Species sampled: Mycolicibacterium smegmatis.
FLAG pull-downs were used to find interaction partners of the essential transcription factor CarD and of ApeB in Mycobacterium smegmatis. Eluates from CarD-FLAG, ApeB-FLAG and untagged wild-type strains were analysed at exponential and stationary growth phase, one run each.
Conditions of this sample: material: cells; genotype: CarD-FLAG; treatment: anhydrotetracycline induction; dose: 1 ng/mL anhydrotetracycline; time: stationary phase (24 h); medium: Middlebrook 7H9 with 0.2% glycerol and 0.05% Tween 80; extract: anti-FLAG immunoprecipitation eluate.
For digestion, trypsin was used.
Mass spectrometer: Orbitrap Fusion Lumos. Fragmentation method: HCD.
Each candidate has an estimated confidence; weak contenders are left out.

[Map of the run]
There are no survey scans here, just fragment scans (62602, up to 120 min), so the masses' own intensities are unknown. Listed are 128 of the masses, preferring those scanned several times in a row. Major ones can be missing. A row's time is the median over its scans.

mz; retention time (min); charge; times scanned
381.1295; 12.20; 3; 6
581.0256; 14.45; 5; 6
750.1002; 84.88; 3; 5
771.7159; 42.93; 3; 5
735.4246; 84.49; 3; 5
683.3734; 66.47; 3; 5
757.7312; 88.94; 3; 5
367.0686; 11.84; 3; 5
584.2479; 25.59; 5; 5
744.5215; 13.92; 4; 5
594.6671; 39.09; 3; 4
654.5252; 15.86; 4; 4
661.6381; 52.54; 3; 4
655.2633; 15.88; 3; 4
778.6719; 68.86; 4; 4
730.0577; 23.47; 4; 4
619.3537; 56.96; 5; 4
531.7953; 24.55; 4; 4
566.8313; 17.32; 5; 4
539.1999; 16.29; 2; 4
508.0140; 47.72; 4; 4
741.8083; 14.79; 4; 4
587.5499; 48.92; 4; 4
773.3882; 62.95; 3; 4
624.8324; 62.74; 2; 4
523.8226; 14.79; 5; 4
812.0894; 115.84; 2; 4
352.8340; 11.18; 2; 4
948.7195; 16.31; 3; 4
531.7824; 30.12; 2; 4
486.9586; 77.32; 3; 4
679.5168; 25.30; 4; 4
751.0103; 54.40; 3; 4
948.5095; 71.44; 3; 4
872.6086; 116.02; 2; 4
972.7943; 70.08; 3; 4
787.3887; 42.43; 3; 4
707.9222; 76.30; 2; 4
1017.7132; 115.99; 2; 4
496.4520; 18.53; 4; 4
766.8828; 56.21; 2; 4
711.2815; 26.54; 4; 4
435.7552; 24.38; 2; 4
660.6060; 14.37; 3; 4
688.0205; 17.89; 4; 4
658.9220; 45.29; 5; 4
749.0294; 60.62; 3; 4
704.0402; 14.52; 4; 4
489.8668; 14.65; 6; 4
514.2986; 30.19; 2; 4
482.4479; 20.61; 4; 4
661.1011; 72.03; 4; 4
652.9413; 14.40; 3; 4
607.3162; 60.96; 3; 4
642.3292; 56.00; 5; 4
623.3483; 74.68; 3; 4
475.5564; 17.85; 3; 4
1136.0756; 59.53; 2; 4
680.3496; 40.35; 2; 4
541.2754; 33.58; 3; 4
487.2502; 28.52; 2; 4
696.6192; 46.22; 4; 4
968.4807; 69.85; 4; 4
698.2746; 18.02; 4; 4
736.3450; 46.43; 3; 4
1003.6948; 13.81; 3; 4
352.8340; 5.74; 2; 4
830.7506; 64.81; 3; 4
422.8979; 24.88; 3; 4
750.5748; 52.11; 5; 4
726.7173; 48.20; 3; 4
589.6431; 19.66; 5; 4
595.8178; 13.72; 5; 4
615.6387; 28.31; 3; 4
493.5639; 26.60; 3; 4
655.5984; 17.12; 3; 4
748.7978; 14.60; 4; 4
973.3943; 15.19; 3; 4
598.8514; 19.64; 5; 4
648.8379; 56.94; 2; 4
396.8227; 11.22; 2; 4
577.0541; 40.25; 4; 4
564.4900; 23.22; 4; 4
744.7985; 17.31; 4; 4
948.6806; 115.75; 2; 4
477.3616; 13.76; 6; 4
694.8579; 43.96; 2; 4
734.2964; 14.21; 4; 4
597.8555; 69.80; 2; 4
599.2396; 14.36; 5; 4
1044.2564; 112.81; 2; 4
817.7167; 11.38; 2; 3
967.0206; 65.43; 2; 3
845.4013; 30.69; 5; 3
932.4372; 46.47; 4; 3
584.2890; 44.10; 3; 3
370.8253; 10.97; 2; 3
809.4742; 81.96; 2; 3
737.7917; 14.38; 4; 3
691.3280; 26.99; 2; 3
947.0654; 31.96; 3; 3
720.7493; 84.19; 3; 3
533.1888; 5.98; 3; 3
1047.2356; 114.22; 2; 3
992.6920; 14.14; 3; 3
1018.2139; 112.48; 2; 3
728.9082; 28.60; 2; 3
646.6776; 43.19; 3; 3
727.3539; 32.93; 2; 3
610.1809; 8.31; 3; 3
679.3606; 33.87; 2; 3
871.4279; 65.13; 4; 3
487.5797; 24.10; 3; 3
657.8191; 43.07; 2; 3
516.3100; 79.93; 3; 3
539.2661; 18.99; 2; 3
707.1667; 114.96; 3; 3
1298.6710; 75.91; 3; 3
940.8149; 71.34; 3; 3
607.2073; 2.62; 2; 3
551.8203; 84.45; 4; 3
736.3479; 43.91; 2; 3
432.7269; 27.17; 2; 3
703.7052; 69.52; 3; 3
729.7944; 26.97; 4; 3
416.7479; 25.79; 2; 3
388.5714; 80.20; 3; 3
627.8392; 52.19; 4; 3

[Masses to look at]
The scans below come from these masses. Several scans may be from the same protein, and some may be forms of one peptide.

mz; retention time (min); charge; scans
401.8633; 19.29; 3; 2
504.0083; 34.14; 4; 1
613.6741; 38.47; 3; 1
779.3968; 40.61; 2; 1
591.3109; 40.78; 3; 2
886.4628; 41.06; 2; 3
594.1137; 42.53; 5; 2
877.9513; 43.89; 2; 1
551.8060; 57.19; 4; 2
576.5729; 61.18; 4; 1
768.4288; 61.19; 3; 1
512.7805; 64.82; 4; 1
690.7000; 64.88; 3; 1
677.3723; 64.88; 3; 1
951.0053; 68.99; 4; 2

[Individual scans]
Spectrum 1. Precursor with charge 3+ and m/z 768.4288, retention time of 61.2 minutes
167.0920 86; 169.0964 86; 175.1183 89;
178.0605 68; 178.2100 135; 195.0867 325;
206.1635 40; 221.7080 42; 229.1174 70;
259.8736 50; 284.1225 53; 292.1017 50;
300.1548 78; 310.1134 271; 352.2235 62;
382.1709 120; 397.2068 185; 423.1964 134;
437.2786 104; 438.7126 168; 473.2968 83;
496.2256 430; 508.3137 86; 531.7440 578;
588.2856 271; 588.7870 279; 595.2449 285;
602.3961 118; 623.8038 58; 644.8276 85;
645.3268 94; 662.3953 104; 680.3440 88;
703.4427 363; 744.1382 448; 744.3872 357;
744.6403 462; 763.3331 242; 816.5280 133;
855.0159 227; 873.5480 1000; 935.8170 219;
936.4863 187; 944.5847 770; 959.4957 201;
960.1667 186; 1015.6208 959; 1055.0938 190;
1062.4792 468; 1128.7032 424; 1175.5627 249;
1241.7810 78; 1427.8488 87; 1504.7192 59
Ranking:
#1 GHDLGDPAIDALLAAGITTVKVR: 0.99
Source protein: DNA-directed RNA polymerase subunit beta' (rpoC, A0QS66)
Marked peaks: y1 at 175.1183 | y5 at 602.3961 | y6 at 703.4427 | y6 2+ at 352.2235 | y7 at 816.5280 | y8 at 873.5480 | y8 2+ at 437.2786 | y9 at 944.5847 | y10 at 1015.6208 | y10 2+ at 508.3137 | y11 at 1128.7032 | y12 at 1241.7810 | y14 at 1427.8488 | y17 2+ at 855.0159 | y21 2+ at 1055.0938 | b2 at 195.0867 | b3 at 310.1134 | b4 at 423.1964 | b6 at 595.2449 | b8 at 763.3331 | b8 2+ at 382.1709 | b9 2+ at 438.7126 | b10 2+ at 496.2256 | b11 at 1062.4792 | b11 2+ at 531.7440 | b12 at 1175.5627 | b12 2+ at 588.2856 | b13 2+ at 644.8276 | b14 2+ at 680.3440 | b3-H2O at 292.1017 | a2 at 167.0920 | internal PA at 169.0964 | internal DL at 229.1174 | internal DPA at 284.1225 | internal AID at 300.1548 | internal DPAI at 397.2068 | b12 2+ 13C at 588.7870 | b13 2+ 13C at 645.3268

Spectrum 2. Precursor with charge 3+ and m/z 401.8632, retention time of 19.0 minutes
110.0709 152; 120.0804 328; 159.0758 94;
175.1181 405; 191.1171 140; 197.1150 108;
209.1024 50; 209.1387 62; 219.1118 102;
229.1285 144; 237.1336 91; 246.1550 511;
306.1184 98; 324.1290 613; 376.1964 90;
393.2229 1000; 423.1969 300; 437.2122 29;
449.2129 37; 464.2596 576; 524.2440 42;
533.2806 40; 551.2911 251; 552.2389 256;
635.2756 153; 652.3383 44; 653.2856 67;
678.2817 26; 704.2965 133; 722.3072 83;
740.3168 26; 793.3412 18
Ranking:
#1 DAHVETSAFAR: 0.99
Source protein: DNA-directed RNA polymerase subunit beta' (rpoC, A0QS66)
Marked peaks: y1 at 175.1181 | y2 at 246.1550 | y3 at 393.2229 | y3 2+ at 197.1150 | y4 at 464.2596 | y5 at 551.2911 | y6 at 652.3383 | b3 at 324.1290 | b4 at 423.1969 | b5 at 552.2389 | b6 at 653.2856 | b7 at 740.3168 | y2-NH3 at 229.1285 | y3-NH3 at 376.1964 | y5-H2O at 533.2806 | b3-H2O at 306.1184 | b6-H2O at 635.2756 | b7-H2O at 722.3072 | b8-H2O at 793.3412 | a2 at 159.0758 | a5 at 524.2440 | internal AF-CO at 191.1171 | internal AH at 209.1024 | internal HV-CO at 209.1387 | internal AF at 219.1118 | internal HV at 237.1336 | internal AHVE at 437.2122 | immonium H at 110.0709 | immonium F at 120.0804

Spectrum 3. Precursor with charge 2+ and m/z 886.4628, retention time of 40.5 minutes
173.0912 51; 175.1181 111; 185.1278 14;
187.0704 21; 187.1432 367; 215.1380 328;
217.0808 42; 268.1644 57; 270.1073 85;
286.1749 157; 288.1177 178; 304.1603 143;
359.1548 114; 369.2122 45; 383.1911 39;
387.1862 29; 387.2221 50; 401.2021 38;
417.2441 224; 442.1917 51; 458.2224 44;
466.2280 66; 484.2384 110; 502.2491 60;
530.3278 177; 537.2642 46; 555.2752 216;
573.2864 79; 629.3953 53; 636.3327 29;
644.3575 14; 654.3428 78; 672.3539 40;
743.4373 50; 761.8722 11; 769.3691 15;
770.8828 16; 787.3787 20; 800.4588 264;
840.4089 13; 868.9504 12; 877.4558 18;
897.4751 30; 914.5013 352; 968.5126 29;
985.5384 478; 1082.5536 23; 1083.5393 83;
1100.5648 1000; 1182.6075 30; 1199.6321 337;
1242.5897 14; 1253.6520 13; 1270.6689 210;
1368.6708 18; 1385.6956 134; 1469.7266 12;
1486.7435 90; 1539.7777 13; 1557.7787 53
Ranking:
#1 TLATDAVDANGNVIIER: 0.99
Source protein: DNA-directed RNA polymerase subunit beta' (rpoC, A0QS66)
Marked peaks: y1 at 175.1181 | y2 at 304.1603 | y3 at 417.2441 | y4 at 530.3278 | y5 at 629.3953 | y6 at 743.4373 | y7 at 800.4588 | y8 at 914.5013 | y9 at 985.5384 | y10 at 1100.5648 | y11 at 1199.6321 | y12 at 1270.6689 | y13 at 1385.6956 | y14 at 1486.7435 | y15 at 1557.7787 | b2 at 215.1380 | b3 at 286.1749 | b4 at 387.2221 | b5 at 502.2491 | b6 at 573.2864 | b7 at 672.3539 | b8 at 787.3787 | b13 at 1242.5897 | y8-NH3 at 897.4751 | y9-NH3 at 968.5126 | y10-H2O at 1082.5536 | y10-NH3 at 1083.5393 | y11-NH3 at 1182.6075 | y12-NH3 at 1253.6520 | y13-NH3 at 1368.6708 | y14-NH3 at 1469.7266 | y15-H2O at 1539.7777 | y15-NH3 2+ at 770.8828 | b3-H2O at 268.1644 | b4-H2O at 369.2122 | b5-H2O at 484.2384 | b6-H2O at 555.2752 | b7-H2O at 654.3428 | b8-H2O at 769.3691 | b9-H2O at 840.4089 | a2 at 187.1432 | a7 at 644.3575 | precursor-H2O 2+ at 877.4558 | internal AT at 173.0912 | internal LA at 185.1278 | internal DA at 187.0704 | internal TD at 217.0808 | internal ATD-H2O at 270.1073 | internal ATD at 288.1177 | internal ATDA at 359.1548 | internal TDAV at 387.1862 | internal LATD at 401.2021

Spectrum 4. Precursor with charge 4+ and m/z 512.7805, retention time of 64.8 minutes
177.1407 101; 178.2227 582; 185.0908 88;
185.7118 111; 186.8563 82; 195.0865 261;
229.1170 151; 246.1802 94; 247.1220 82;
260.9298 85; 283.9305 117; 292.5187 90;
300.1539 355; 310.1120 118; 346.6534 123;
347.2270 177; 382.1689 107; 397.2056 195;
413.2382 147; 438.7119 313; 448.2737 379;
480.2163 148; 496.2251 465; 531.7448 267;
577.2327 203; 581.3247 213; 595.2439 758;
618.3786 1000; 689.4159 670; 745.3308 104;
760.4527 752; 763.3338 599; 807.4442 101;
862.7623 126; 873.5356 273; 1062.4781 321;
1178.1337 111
Against scan 1, the neutral mass is about 255.17 Da lighter. Recurring here: that scan's b3, b6, b8, b8 2+, b9 2+, b10 2+, b11 and b11 2+. Moved by the same mass: scan 1's y5 to 347.2270 (y3 here), y6 to 448.2737 (y4 here), y8 to 618.3786 (y6 here), y9 to 689.4159 (y7 here), y10 to 760.4527 (y8 here).
Ranking:
#1 GHDLGDPAIDALLAAGITTVK: 0.99
Source protein: DNA-directed RNA polymerase subunit beta' (rpoC, A0QS66)
Marked peaks: y2 at 246.1802 | y3 at 347.2270 | y4 at 448.2737 | y6 at 618.3786 | y7 at 689.4159 | y8 at 760.4527 | y9 at 873.5356 | b2 at 195.0865 | b3 at 310.1120 | b5 at 480.2163 | b6 at 595.2439 | b7 2+ at 346.6534 | b8 at 763.3338 | b8 2+ at 382.1689 | b9 2+ at 438.7119 | b10 2+ at 496.2251 | b11 at 1062.4781 | b11 2+ at 531.7448 | b6-H2O at 577.2327 | internal DL at 229.1170 | internal AID at 300.1539 | internal DPAI at 397.2056 | internal IDAL at 413.2382 | internal PAIDAL at 581.3247

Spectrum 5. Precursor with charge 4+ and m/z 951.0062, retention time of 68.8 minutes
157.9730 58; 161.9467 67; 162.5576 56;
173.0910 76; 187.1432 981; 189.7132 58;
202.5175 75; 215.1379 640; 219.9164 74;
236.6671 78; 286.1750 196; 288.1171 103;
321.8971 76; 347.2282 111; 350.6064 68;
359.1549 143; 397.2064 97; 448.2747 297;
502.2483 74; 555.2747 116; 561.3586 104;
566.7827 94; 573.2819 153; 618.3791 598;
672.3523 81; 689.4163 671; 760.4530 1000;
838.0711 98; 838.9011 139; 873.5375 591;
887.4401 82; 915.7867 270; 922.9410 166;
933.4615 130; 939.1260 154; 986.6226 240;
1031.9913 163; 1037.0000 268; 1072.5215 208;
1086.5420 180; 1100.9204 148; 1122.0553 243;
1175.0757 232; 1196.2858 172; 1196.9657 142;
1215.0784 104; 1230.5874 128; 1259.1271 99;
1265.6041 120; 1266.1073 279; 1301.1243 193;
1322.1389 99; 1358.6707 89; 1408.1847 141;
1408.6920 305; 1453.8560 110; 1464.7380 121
Compared with scan 4, this peptide measures about 1752.90 Da heavier. Shared peaks include that scan's y3, y4, y6, y7, y8 and y9. Moved by the same mass, divided by the ion's charge: scan 4's b11 2+ to 1408.1847 (b28 2+ here).
Ranking:
#1 TLATDAVDANGNVIIERGHDLGDPAIDALLAAGITTVK: 0.90
Source protein: DNA-directed RNA polymerase subunit beta' (rpoC, A0QS66)
Marked peaks: y3 at 347.2282 | y4 at 448.2747 | y5 at 561.3586 | y6 at 618.3791 | y7 at 689.4163 | y8 at 760.4530 | y9 at 873.5375 | y10 at 986.6226 | y15 at 1453.8560 | y36 3+ at 1196.2858 | b2 at 215.1379 | b3 at 286.1750 | b5 at 502.2483 | b6 at 573.2819 | b7 at 672.3523 | b28 2+ at 1408.1847 | b28 3+ at 939.1260 | b29 2+ at 1464.7380 | b6-H2O at 555.2747 | a2 at 187.1432 | internal AT at 173.0910 | internal ATD at 288.1171 | internal ATDA at 359.1549 | internal DPAI at 397.2064 | b28 2+ 13C at 1408.6920

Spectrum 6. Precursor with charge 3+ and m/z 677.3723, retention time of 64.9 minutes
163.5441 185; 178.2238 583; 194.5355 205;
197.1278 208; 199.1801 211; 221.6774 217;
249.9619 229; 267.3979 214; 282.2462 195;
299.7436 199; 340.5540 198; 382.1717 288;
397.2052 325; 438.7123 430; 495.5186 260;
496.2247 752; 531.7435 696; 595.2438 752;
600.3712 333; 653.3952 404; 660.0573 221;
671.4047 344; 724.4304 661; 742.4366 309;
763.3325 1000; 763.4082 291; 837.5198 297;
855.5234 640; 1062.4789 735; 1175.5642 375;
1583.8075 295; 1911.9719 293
Ranking:
#1 GHDLGDPAIDALLAAGIT[Dehydrated]TVK: 0.15
#2 GHDLGDPAIDALLAAGITT[Dehydrated]VK: 0.15
Source protein: DNA-directed RNA polymerase subunit beta' (rpoC, A0QS66), if the peptide is right
Marked peaks under the best match: y6 at 600.3712 | y7 at 671.4047 | y8 at 742.4366 | y9 at 855.5234 | b6 at 595.2438 | b8 at 763.3325 | b8 2+ at 382.1717 | b9 2+ at 438.7123 | b10 2+ at 496.2247 | b11 at 1062.4789 | b11 2+ at 531.7435 | b12 at 1175.5642 | y7-H2O at 653.3952 | y8-H2O at 724.4304 | y9-H2O at 837.5198 | internal IT[Dehydrated] at 197.1278 | internal DPAI at 397.2052

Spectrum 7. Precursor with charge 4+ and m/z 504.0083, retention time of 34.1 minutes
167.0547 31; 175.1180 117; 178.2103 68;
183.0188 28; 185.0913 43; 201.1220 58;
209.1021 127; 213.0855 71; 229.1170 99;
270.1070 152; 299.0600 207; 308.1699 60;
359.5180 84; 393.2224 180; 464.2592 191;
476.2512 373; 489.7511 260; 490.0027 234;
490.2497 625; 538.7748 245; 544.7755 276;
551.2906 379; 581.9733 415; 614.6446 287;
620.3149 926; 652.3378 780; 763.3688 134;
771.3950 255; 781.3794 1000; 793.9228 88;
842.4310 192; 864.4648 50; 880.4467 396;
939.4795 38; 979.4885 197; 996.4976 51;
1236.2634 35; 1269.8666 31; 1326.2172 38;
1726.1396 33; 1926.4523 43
Compared with scan 2, the neutral mass is about 809.44 Da heavier. Recurring here: that scan's y1, y3, y4, y5 and y6.
Ranking:
#1 GPDGTLIRDAHVETSAFAR: 0.99
Source protein: DNA-directed RNA polymerase subunit beta' (rpoC, A0QS66)
Marked peaks: y1 at 175.1180 | y3 at 393.2224 | y4 at 464.2592 | y5 at 551.2906 | y6 at 652.3378 | y7 at 781.3794 | y8 at 880.4467 | y10 2+ at 544.7755 | y16 3+ at 581.9733 | y17 3+ at 620.3149 | b3 at 270.1070 | b10 at 996.4976 | y7-H2O at 763.3688 | b10-H2O 2+ at 489.7511 | internal PD-CO at 185.0913 | internal VE-CO at 201.1220 | internal AH at 209.1021 | internal PD at 213.0855 | internal VE at 229.1170 | internal AHV at 308.1699

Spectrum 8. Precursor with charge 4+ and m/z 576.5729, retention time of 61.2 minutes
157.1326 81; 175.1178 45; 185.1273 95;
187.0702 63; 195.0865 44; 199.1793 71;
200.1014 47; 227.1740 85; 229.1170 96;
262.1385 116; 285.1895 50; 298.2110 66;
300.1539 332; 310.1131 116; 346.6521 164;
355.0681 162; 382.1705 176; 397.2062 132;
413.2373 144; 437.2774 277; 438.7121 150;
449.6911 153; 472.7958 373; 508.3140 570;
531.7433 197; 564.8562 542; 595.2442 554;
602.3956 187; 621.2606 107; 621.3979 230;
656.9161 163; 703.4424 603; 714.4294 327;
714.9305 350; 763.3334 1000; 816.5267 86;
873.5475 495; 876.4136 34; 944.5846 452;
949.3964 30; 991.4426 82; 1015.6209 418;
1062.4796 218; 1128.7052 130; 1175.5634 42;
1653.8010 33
Same neutral mass as scan 1, in a different charge state and at about the same time. Recurring here: scan 1's y6, y7, y8, y8 2+, y9, y10, y10 2+ and y11.
Ranking:
#1 GHDLGDPAIDALLAAGITTVKVR: 0.99
Source protein: DNA-directed RNA polymerase subunit beta' (rpoC, A0QS66)
Marked peaks: y1 at 175.1178 | y5 at 602.3956 | y6 at 703.4424 | y7 at 816.5267 | y8 at 873.5475 | y8 2+ at 437.2774 | y9 at 944.5846 | y9 2+ at 472.7958 | y10 at 1015.6209 | y10 2+ at 508.3140 | y11 at 1128.7052 | y11 2+ at 564.8562 | y12 2+ at 621.3979 | y13 2+ at 656.9161 | y14 2+ at 714.4294 | b2 at 195.0865 | b3 at 310.1131 | b6 at 595.2442 | b7 2+ at 346.6521 | b8 at 763.3334 | b8 2+ at 382.1705 | b9 at 876.4136 | b9 2+ at 438.7121 | b10 at 991.4426 | b11 at 1062.4796 | b11 2+ at 531.7433 | b12 at 1175.5634 | internal AI-CO at 157.1326 | internal AI at 185.1273 | internal DA at 187.0702 | internal LL-CO at 199.1793 | internal AAG at 200.1014 | internal LL at 227.1740 | internal DL at 229.1170 | internal ALL at 298.2110 | internal AID at 300.1539 | internal DPAI at 397.2062 | internal IDAL at 413.2373 | y14 2+ 13C at 714.9305

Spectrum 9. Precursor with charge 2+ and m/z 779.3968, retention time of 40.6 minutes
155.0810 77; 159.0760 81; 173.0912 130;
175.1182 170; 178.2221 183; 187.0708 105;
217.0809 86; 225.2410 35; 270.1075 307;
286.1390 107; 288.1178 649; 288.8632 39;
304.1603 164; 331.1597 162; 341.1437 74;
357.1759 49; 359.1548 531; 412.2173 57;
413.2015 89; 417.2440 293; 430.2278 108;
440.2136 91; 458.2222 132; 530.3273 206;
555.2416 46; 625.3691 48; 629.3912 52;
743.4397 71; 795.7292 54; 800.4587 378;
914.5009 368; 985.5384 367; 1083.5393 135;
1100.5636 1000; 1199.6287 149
Against scan 3, this peptide measures about 214.13 Da lighter. The peaks in common include scan 3's y4, y5, y6, y7, y8, y9, y10 and y11. Moved by the same mass: scan 3's b4 to 173.0912 (b2 here), b5 to 288.1178 (b3 here), b6 to 359.1548 (b4 here), b7 to 458.2222 (b5 here).
Ranking:
#1 ATDAVDANGNVIIER: 0.99
Source protein: DNA-directed RNA polymerase subunit beta' (rpoC, A0QS66)
Marked peaks: y1 at 175.1182 | y2 at 304.1603 | y3 at 417.2440 | y4 at 530.3273 | y5 at 629.3912 | y6 at 743.4397 | y7 at 800.4587 | y8 at 914.5009 | y9 at 985.5384 | y10 at 1100.5636 | y11 at 1199.6287 | b2 at 173.0912 | b3 at 288.1178 | b4 at 359.1548 | b5 at 458.2222 | y10-NH3 at 1083.5393 | b2-H2O at 155.0810 | b3-H2O at 270.1075 | b4-H2O at 341.1437 | b5-H2O at 440.2136 | b6-H2O at 555.2416 | a4 at 331.1597 | a5 at 430.2278 | internal DA-CO at 159.0760 | internal DA at 187.0708 | internal TD at 217.0809 | internal DAV at 286.1390 | internal AVDA at 357.1759

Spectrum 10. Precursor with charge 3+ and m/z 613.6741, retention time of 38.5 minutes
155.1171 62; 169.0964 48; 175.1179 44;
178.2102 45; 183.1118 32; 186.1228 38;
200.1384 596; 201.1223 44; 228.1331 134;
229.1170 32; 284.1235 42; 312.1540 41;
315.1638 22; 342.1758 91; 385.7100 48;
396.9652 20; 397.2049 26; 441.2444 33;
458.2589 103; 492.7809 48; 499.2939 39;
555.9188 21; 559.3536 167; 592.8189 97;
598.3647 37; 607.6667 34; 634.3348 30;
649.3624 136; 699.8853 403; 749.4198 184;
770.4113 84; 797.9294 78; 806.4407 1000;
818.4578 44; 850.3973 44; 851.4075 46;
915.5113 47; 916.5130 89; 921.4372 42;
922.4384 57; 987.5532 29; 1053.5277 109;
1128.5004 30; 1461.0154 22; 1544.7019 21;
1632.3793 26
Ranking:
#1 [Carbamidomethyl]-GINVTLAERGPDGTLIR: 0.55
Source protein: DNA-directed RNA polymerase subunit beta' (rpoC, A0QS66), if the peptide is right
Marked peaks: y1 at 175.1179 | y5 at 559.3536 | y9 2+ at 492.7809 | y11 2+ at 592.8189 | y12 2+ at 649.3624 | y13 2+ at 699.8853 | y14 2+ at 749.4198 | y15 2+ at 806.4407 | b2 at 228.1331 | b3 at 342.1758 | b4 at 441.2444 | y15-NH3 2+ at 797.9294 | a2 at 200.1384 | precursor-H2O 3+ at 607.6667 | internal VT-H2O at 183.1118 | internal VT at 201.1223 | internal NVT at 315.1638

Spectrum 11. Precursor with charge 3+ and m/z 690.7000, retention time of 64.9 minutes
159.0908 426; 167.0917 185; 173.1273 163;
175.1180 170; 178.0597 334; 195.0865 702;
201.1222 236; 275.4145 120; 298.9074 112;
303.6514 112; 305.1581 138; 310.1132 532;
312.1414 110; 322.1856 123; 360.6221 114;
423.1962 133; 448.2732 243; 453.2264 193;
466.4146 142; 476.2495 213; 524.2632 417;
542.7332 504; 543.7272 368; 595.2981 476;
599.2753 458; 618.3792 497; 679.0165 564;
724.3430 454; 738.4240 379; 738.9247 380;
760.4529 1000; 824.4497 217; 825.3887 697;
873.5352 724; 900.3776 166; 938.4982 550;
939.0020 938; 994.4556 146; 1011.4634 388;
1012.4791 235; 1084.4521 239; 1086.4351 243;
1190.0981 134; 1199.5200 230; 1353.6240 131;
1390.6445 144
Ranking:
#1 GHDLGDPAIDALLAAGITTVK with a sodium ion in place of a proton (+21.982 Da); the site is not settled: 0.40
Source protein: DNA-directed RNA polymerase subunit beta' (rpoC, A0QS66), if the peptide is right
Marked peaks: y4 at 448.2732 | y6 at 618.3792 | y8 at 760.4529 | y9 at 873.5352 | y15 2+ at 738.4240 | y17 2+ at 824.4497 | y19 2+ at 938.4982 | b2 at 195.0865 | b3 at 310.1132 | b4 at 423.1962 | b11 at 1084.4521 | b11 2+ at 542.7332 | b12 2+ at 599.2753 | a2 at 167.0917 | internal TV-CO at 173.1273 | internal TV at 201.1222 | y15 2+ 13C at 738.9247 | y19 2+ 13C at 939.0020

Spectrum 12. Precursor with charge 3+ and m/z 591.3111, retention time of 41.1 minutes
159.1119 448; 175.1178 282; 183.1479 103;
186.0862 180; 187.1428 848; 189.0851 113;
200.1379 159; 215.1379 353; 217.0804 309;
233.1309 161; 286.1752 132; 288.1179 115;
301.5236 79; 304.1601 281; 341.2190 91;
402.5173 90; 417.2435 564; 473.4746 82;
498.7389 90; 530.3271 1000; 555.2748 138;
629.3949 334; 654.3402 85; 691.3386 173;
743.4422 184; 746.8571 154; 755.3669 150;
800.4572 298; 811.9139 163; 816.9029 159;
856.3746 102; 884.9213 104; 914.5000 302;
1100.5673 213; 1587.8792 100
The same neutral mass as scan 3, at another charge. The peaks in common include scan 3's y2, y3, y4, y5, y6, y7, y8 and y10.
Ranking:
#1 TLATDAVDANGNVIIER: 0.99
Source protein: DNA-directed RNA polymerase subunit beta' (rpoC, A0QS66)
Marked peaks: y1 at 175.1178 | y2 at 304.1601 | y3 at 417.2435 | y4 at 530.3271 | y5 at 629.3949 | y6 at 743.4422 | y7 at 800.4572 | y8 at 914.5000 | y10 at 1100.5673 | b2 at 215.1379 | b3 at 286.1752 | b6-H2O at 555.2748 | b7-H2O at 654.3402 | a2 at 187.1428 | internal AN at 186.0862 | internal TD-CO at 189.0851 | internal TD at 217.0804 | internal ATD at 288.1179

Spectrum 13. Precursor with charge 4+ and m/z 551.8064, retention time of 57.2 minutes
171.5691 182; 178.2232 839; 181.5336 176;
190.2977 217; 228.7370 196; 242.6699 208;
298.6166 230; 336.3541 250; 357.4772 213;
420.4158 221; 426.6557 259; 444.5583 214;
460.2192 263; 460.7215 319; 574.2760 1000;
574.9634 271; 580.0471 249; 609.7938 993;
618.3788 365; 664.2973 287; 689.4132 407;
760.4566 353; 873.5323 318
Compared with scan 4, this peptide measures about 156.10 Da heavier. Recurring here: that scan's y6, y7, y8 and y9. Shifted by that mass, divided by the ion's charge: that scan's b8 2+ to 460.2192 (b9 2+ here), b10 2+ to 574.2760 (b11 2+ here), b11 2+ to 609.7938 (b12 2+ here).
Ranking:
#1 RGHDLGDPAIDALLAAGITTVK: 0.90
Source protein: DNA-directed RNA polymerase subunit beta' (rpoC, A0QS66)
Marked peaks: y6 at 618.3788 | y7 at 689.4132 | y8 at 760.4566 | y9 at 873.5323 | b9 2+ at 460.2192 | b11 2+ at 574.2760 | b12 2+ at 609.7938 | b13 3+ at 444.5583

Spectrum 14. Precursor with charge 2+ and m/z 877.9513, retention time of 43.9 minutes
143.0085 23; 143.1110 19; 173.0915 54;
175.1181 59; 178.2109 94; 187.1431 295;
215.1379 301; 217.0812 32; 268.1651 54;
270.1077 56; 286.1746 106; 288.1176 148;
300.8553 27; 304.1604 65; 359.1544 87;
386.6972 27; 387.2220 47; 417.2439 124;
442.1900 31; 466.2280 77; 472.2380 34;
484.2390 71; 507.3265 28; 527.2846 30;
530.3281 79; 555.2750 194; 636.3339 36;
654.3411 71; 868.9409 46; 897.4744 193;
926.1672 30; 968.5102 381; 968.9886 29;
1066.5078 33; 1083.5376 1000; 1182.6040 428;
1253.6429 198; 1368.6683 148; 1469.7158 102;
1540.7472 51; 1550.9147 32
Ranking:
#1 TLATDAVDAN[Ammonia-loss]GNVIIER: 0.35
#2 TLATDAVDANGN[Ammonia-loss]VIIER: 0.35
Source protein: DNA-directed RNA polymerase subunit beta' (rpoC, A0QS66), if the peptide is right
Marked peaks under the best match: y1 at 175.1181 | y2 at 304.1604 | y3 at 417.2439 | y4 at 530.3281 | y8 at 897.4744 | y9 at 968.5102 | y10 at 1083.5376 | y11 at 1182.6040 | y12 at 1253.6429 | y13 at 1368.6683 | y14 at 1469.7158 | y15 at 1540.7472 | b2 at 215.1379 | b3 at 286.1746 | b4 at 387.2220 | y10-NH3 at 1066.5078 | b3-H2O at 268.1651 | b5-H2O at 484.2390 | b6-H2O at 555.2750 | b7-H2O at 654.3411 | a2 at 187.1431 | precursor-H2O 2+ at 868.9409 | internal AT at 173.0915 | internal TD at 217.0812 | internal ATD-H2O at 270.1077 | internal ATD at 288.1176 | internal ATDA at 359.1544

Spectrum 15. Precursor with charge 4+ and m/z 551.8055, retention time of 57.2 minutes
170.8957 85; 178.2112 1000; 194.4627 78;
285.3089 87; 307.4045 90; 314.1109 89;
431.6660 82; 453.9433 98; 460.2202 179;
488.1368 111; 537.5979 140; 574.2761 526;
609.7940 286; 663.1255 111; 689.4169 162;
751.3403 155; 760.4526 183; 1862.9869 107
Same precursor as scan 13 and at about the same time. The peaks in common include scan 13's b9 2+, b11 2+, b12 2+, y7 and y8.
Ranking:
#1 RGHDLGDPAIDALLAAGITTVK: 0.90
Source protein: DNA-directed RNA polymerase subunit beta' (rpoC, A0QS66)
Marked peaks: y7 at 689.4169 | y8 at 760.4526 | b7 at 751.3403 | b9 2+ at 460.2202 | b11 2+ at 574.2761 | b12 2+ at 609.7940

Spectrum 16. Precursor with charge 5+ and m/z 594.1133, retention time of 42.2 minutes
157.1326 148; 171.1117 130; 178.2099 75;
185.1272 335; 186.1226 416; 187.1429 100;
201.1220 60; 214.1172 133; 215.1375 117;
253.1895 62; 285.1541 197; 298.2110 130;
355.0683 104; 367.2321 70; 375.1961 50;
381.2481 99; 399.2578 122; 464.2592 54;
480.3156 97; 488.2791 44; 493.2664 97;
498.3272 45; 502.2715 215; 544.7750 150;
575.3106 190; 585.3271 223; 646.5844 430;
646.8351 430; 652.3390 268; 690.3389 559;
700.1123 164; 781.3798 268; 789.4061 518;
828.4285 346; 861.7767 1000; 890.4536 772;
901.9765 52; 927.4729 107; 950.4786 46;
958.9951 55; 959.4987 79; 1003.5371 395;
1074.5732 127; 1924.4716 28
Against scan 7, this peptide measures about 953.53 Da heavier. The peaks in common include scan 7's y4, y6, y7 and y10 2+.
Ranking:
#1 GINVTLAERGPDGTLIRDAHVETSAFAR: 0.90
Source protein: DNA-directed RNA polymerase subunit beta' (rpoC, A0QS66)
Marked peaks: y4 at 464.2592 | y6 at 652.3390 | y7 at 781.3798 | y10 2+ at 544.7750 | y24 3+ at 861.7767 | b2 at 171.1117 | b3 at 285.1541

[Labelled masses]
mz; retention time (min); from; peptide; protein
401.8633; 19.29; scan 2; DAHVETSAFAR; rpoC
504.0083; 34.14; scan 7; GPDGTLIRDAHVETSAFAR; rpoC
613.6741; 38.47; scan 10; [Carbamidomethyl]-GINVTLAERGPDGTLIR (uncertain); rpoC, if the peptide is right
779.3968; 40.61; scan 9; ATDAVDANGNVIIER; rpoC
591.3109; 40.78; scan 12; TLATDAVDANGNVIIER; rpoC
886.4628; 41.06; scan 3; TLATDAVDANGNVIIER; rpoC
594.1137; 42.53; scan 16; GINVTLAERGPDGTLIRDAHVETSAFAR; rpoC
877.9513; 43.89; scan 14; TLATDAVDAN[Ammonia-loss]GNVIIER (only a guess); rpoC, if the peptide is right
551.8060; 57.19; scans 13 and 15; RGHDLGDPAIDALLAAGITTVK; rpoC
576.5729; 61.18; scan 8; GHDLGDPAIDALLAAGITTVKVR; rpoC
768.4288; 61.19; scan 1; GHDLGDPAIDALLAAGITTVKVR; rpoC
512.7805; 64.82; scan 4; GHDLGDPAIDALLAAGITTVK; rpoC
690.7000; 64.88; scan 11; GHDLGDPAIDALLAAGITTVK with a sodium ion in place of a proton (+21.982 Da) (unlocalised) (only a guess); rpoC, if the peptide is right
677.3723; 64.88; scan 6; GHDLGDPAIDALLAAGIT[Dehydrated]TVK (only a guess); rpoC, if the peptide is right
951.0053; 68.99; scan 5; TLATDAVDANGNVIIERGHDLGDPAIDALLAAGITTVK; rpoC

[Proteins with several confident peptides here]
- Scans 1, 2, 3, 4, 5, 7, 8, 9, 12, 13, 15 and 16: 9 peptides of DNA-directed RNA polymerase subunit beta' (rpoC, A0QS66). These scans cover residues 895-962 of its 1317 residues. Scans 6, 10, 11 and 14 may belong here too.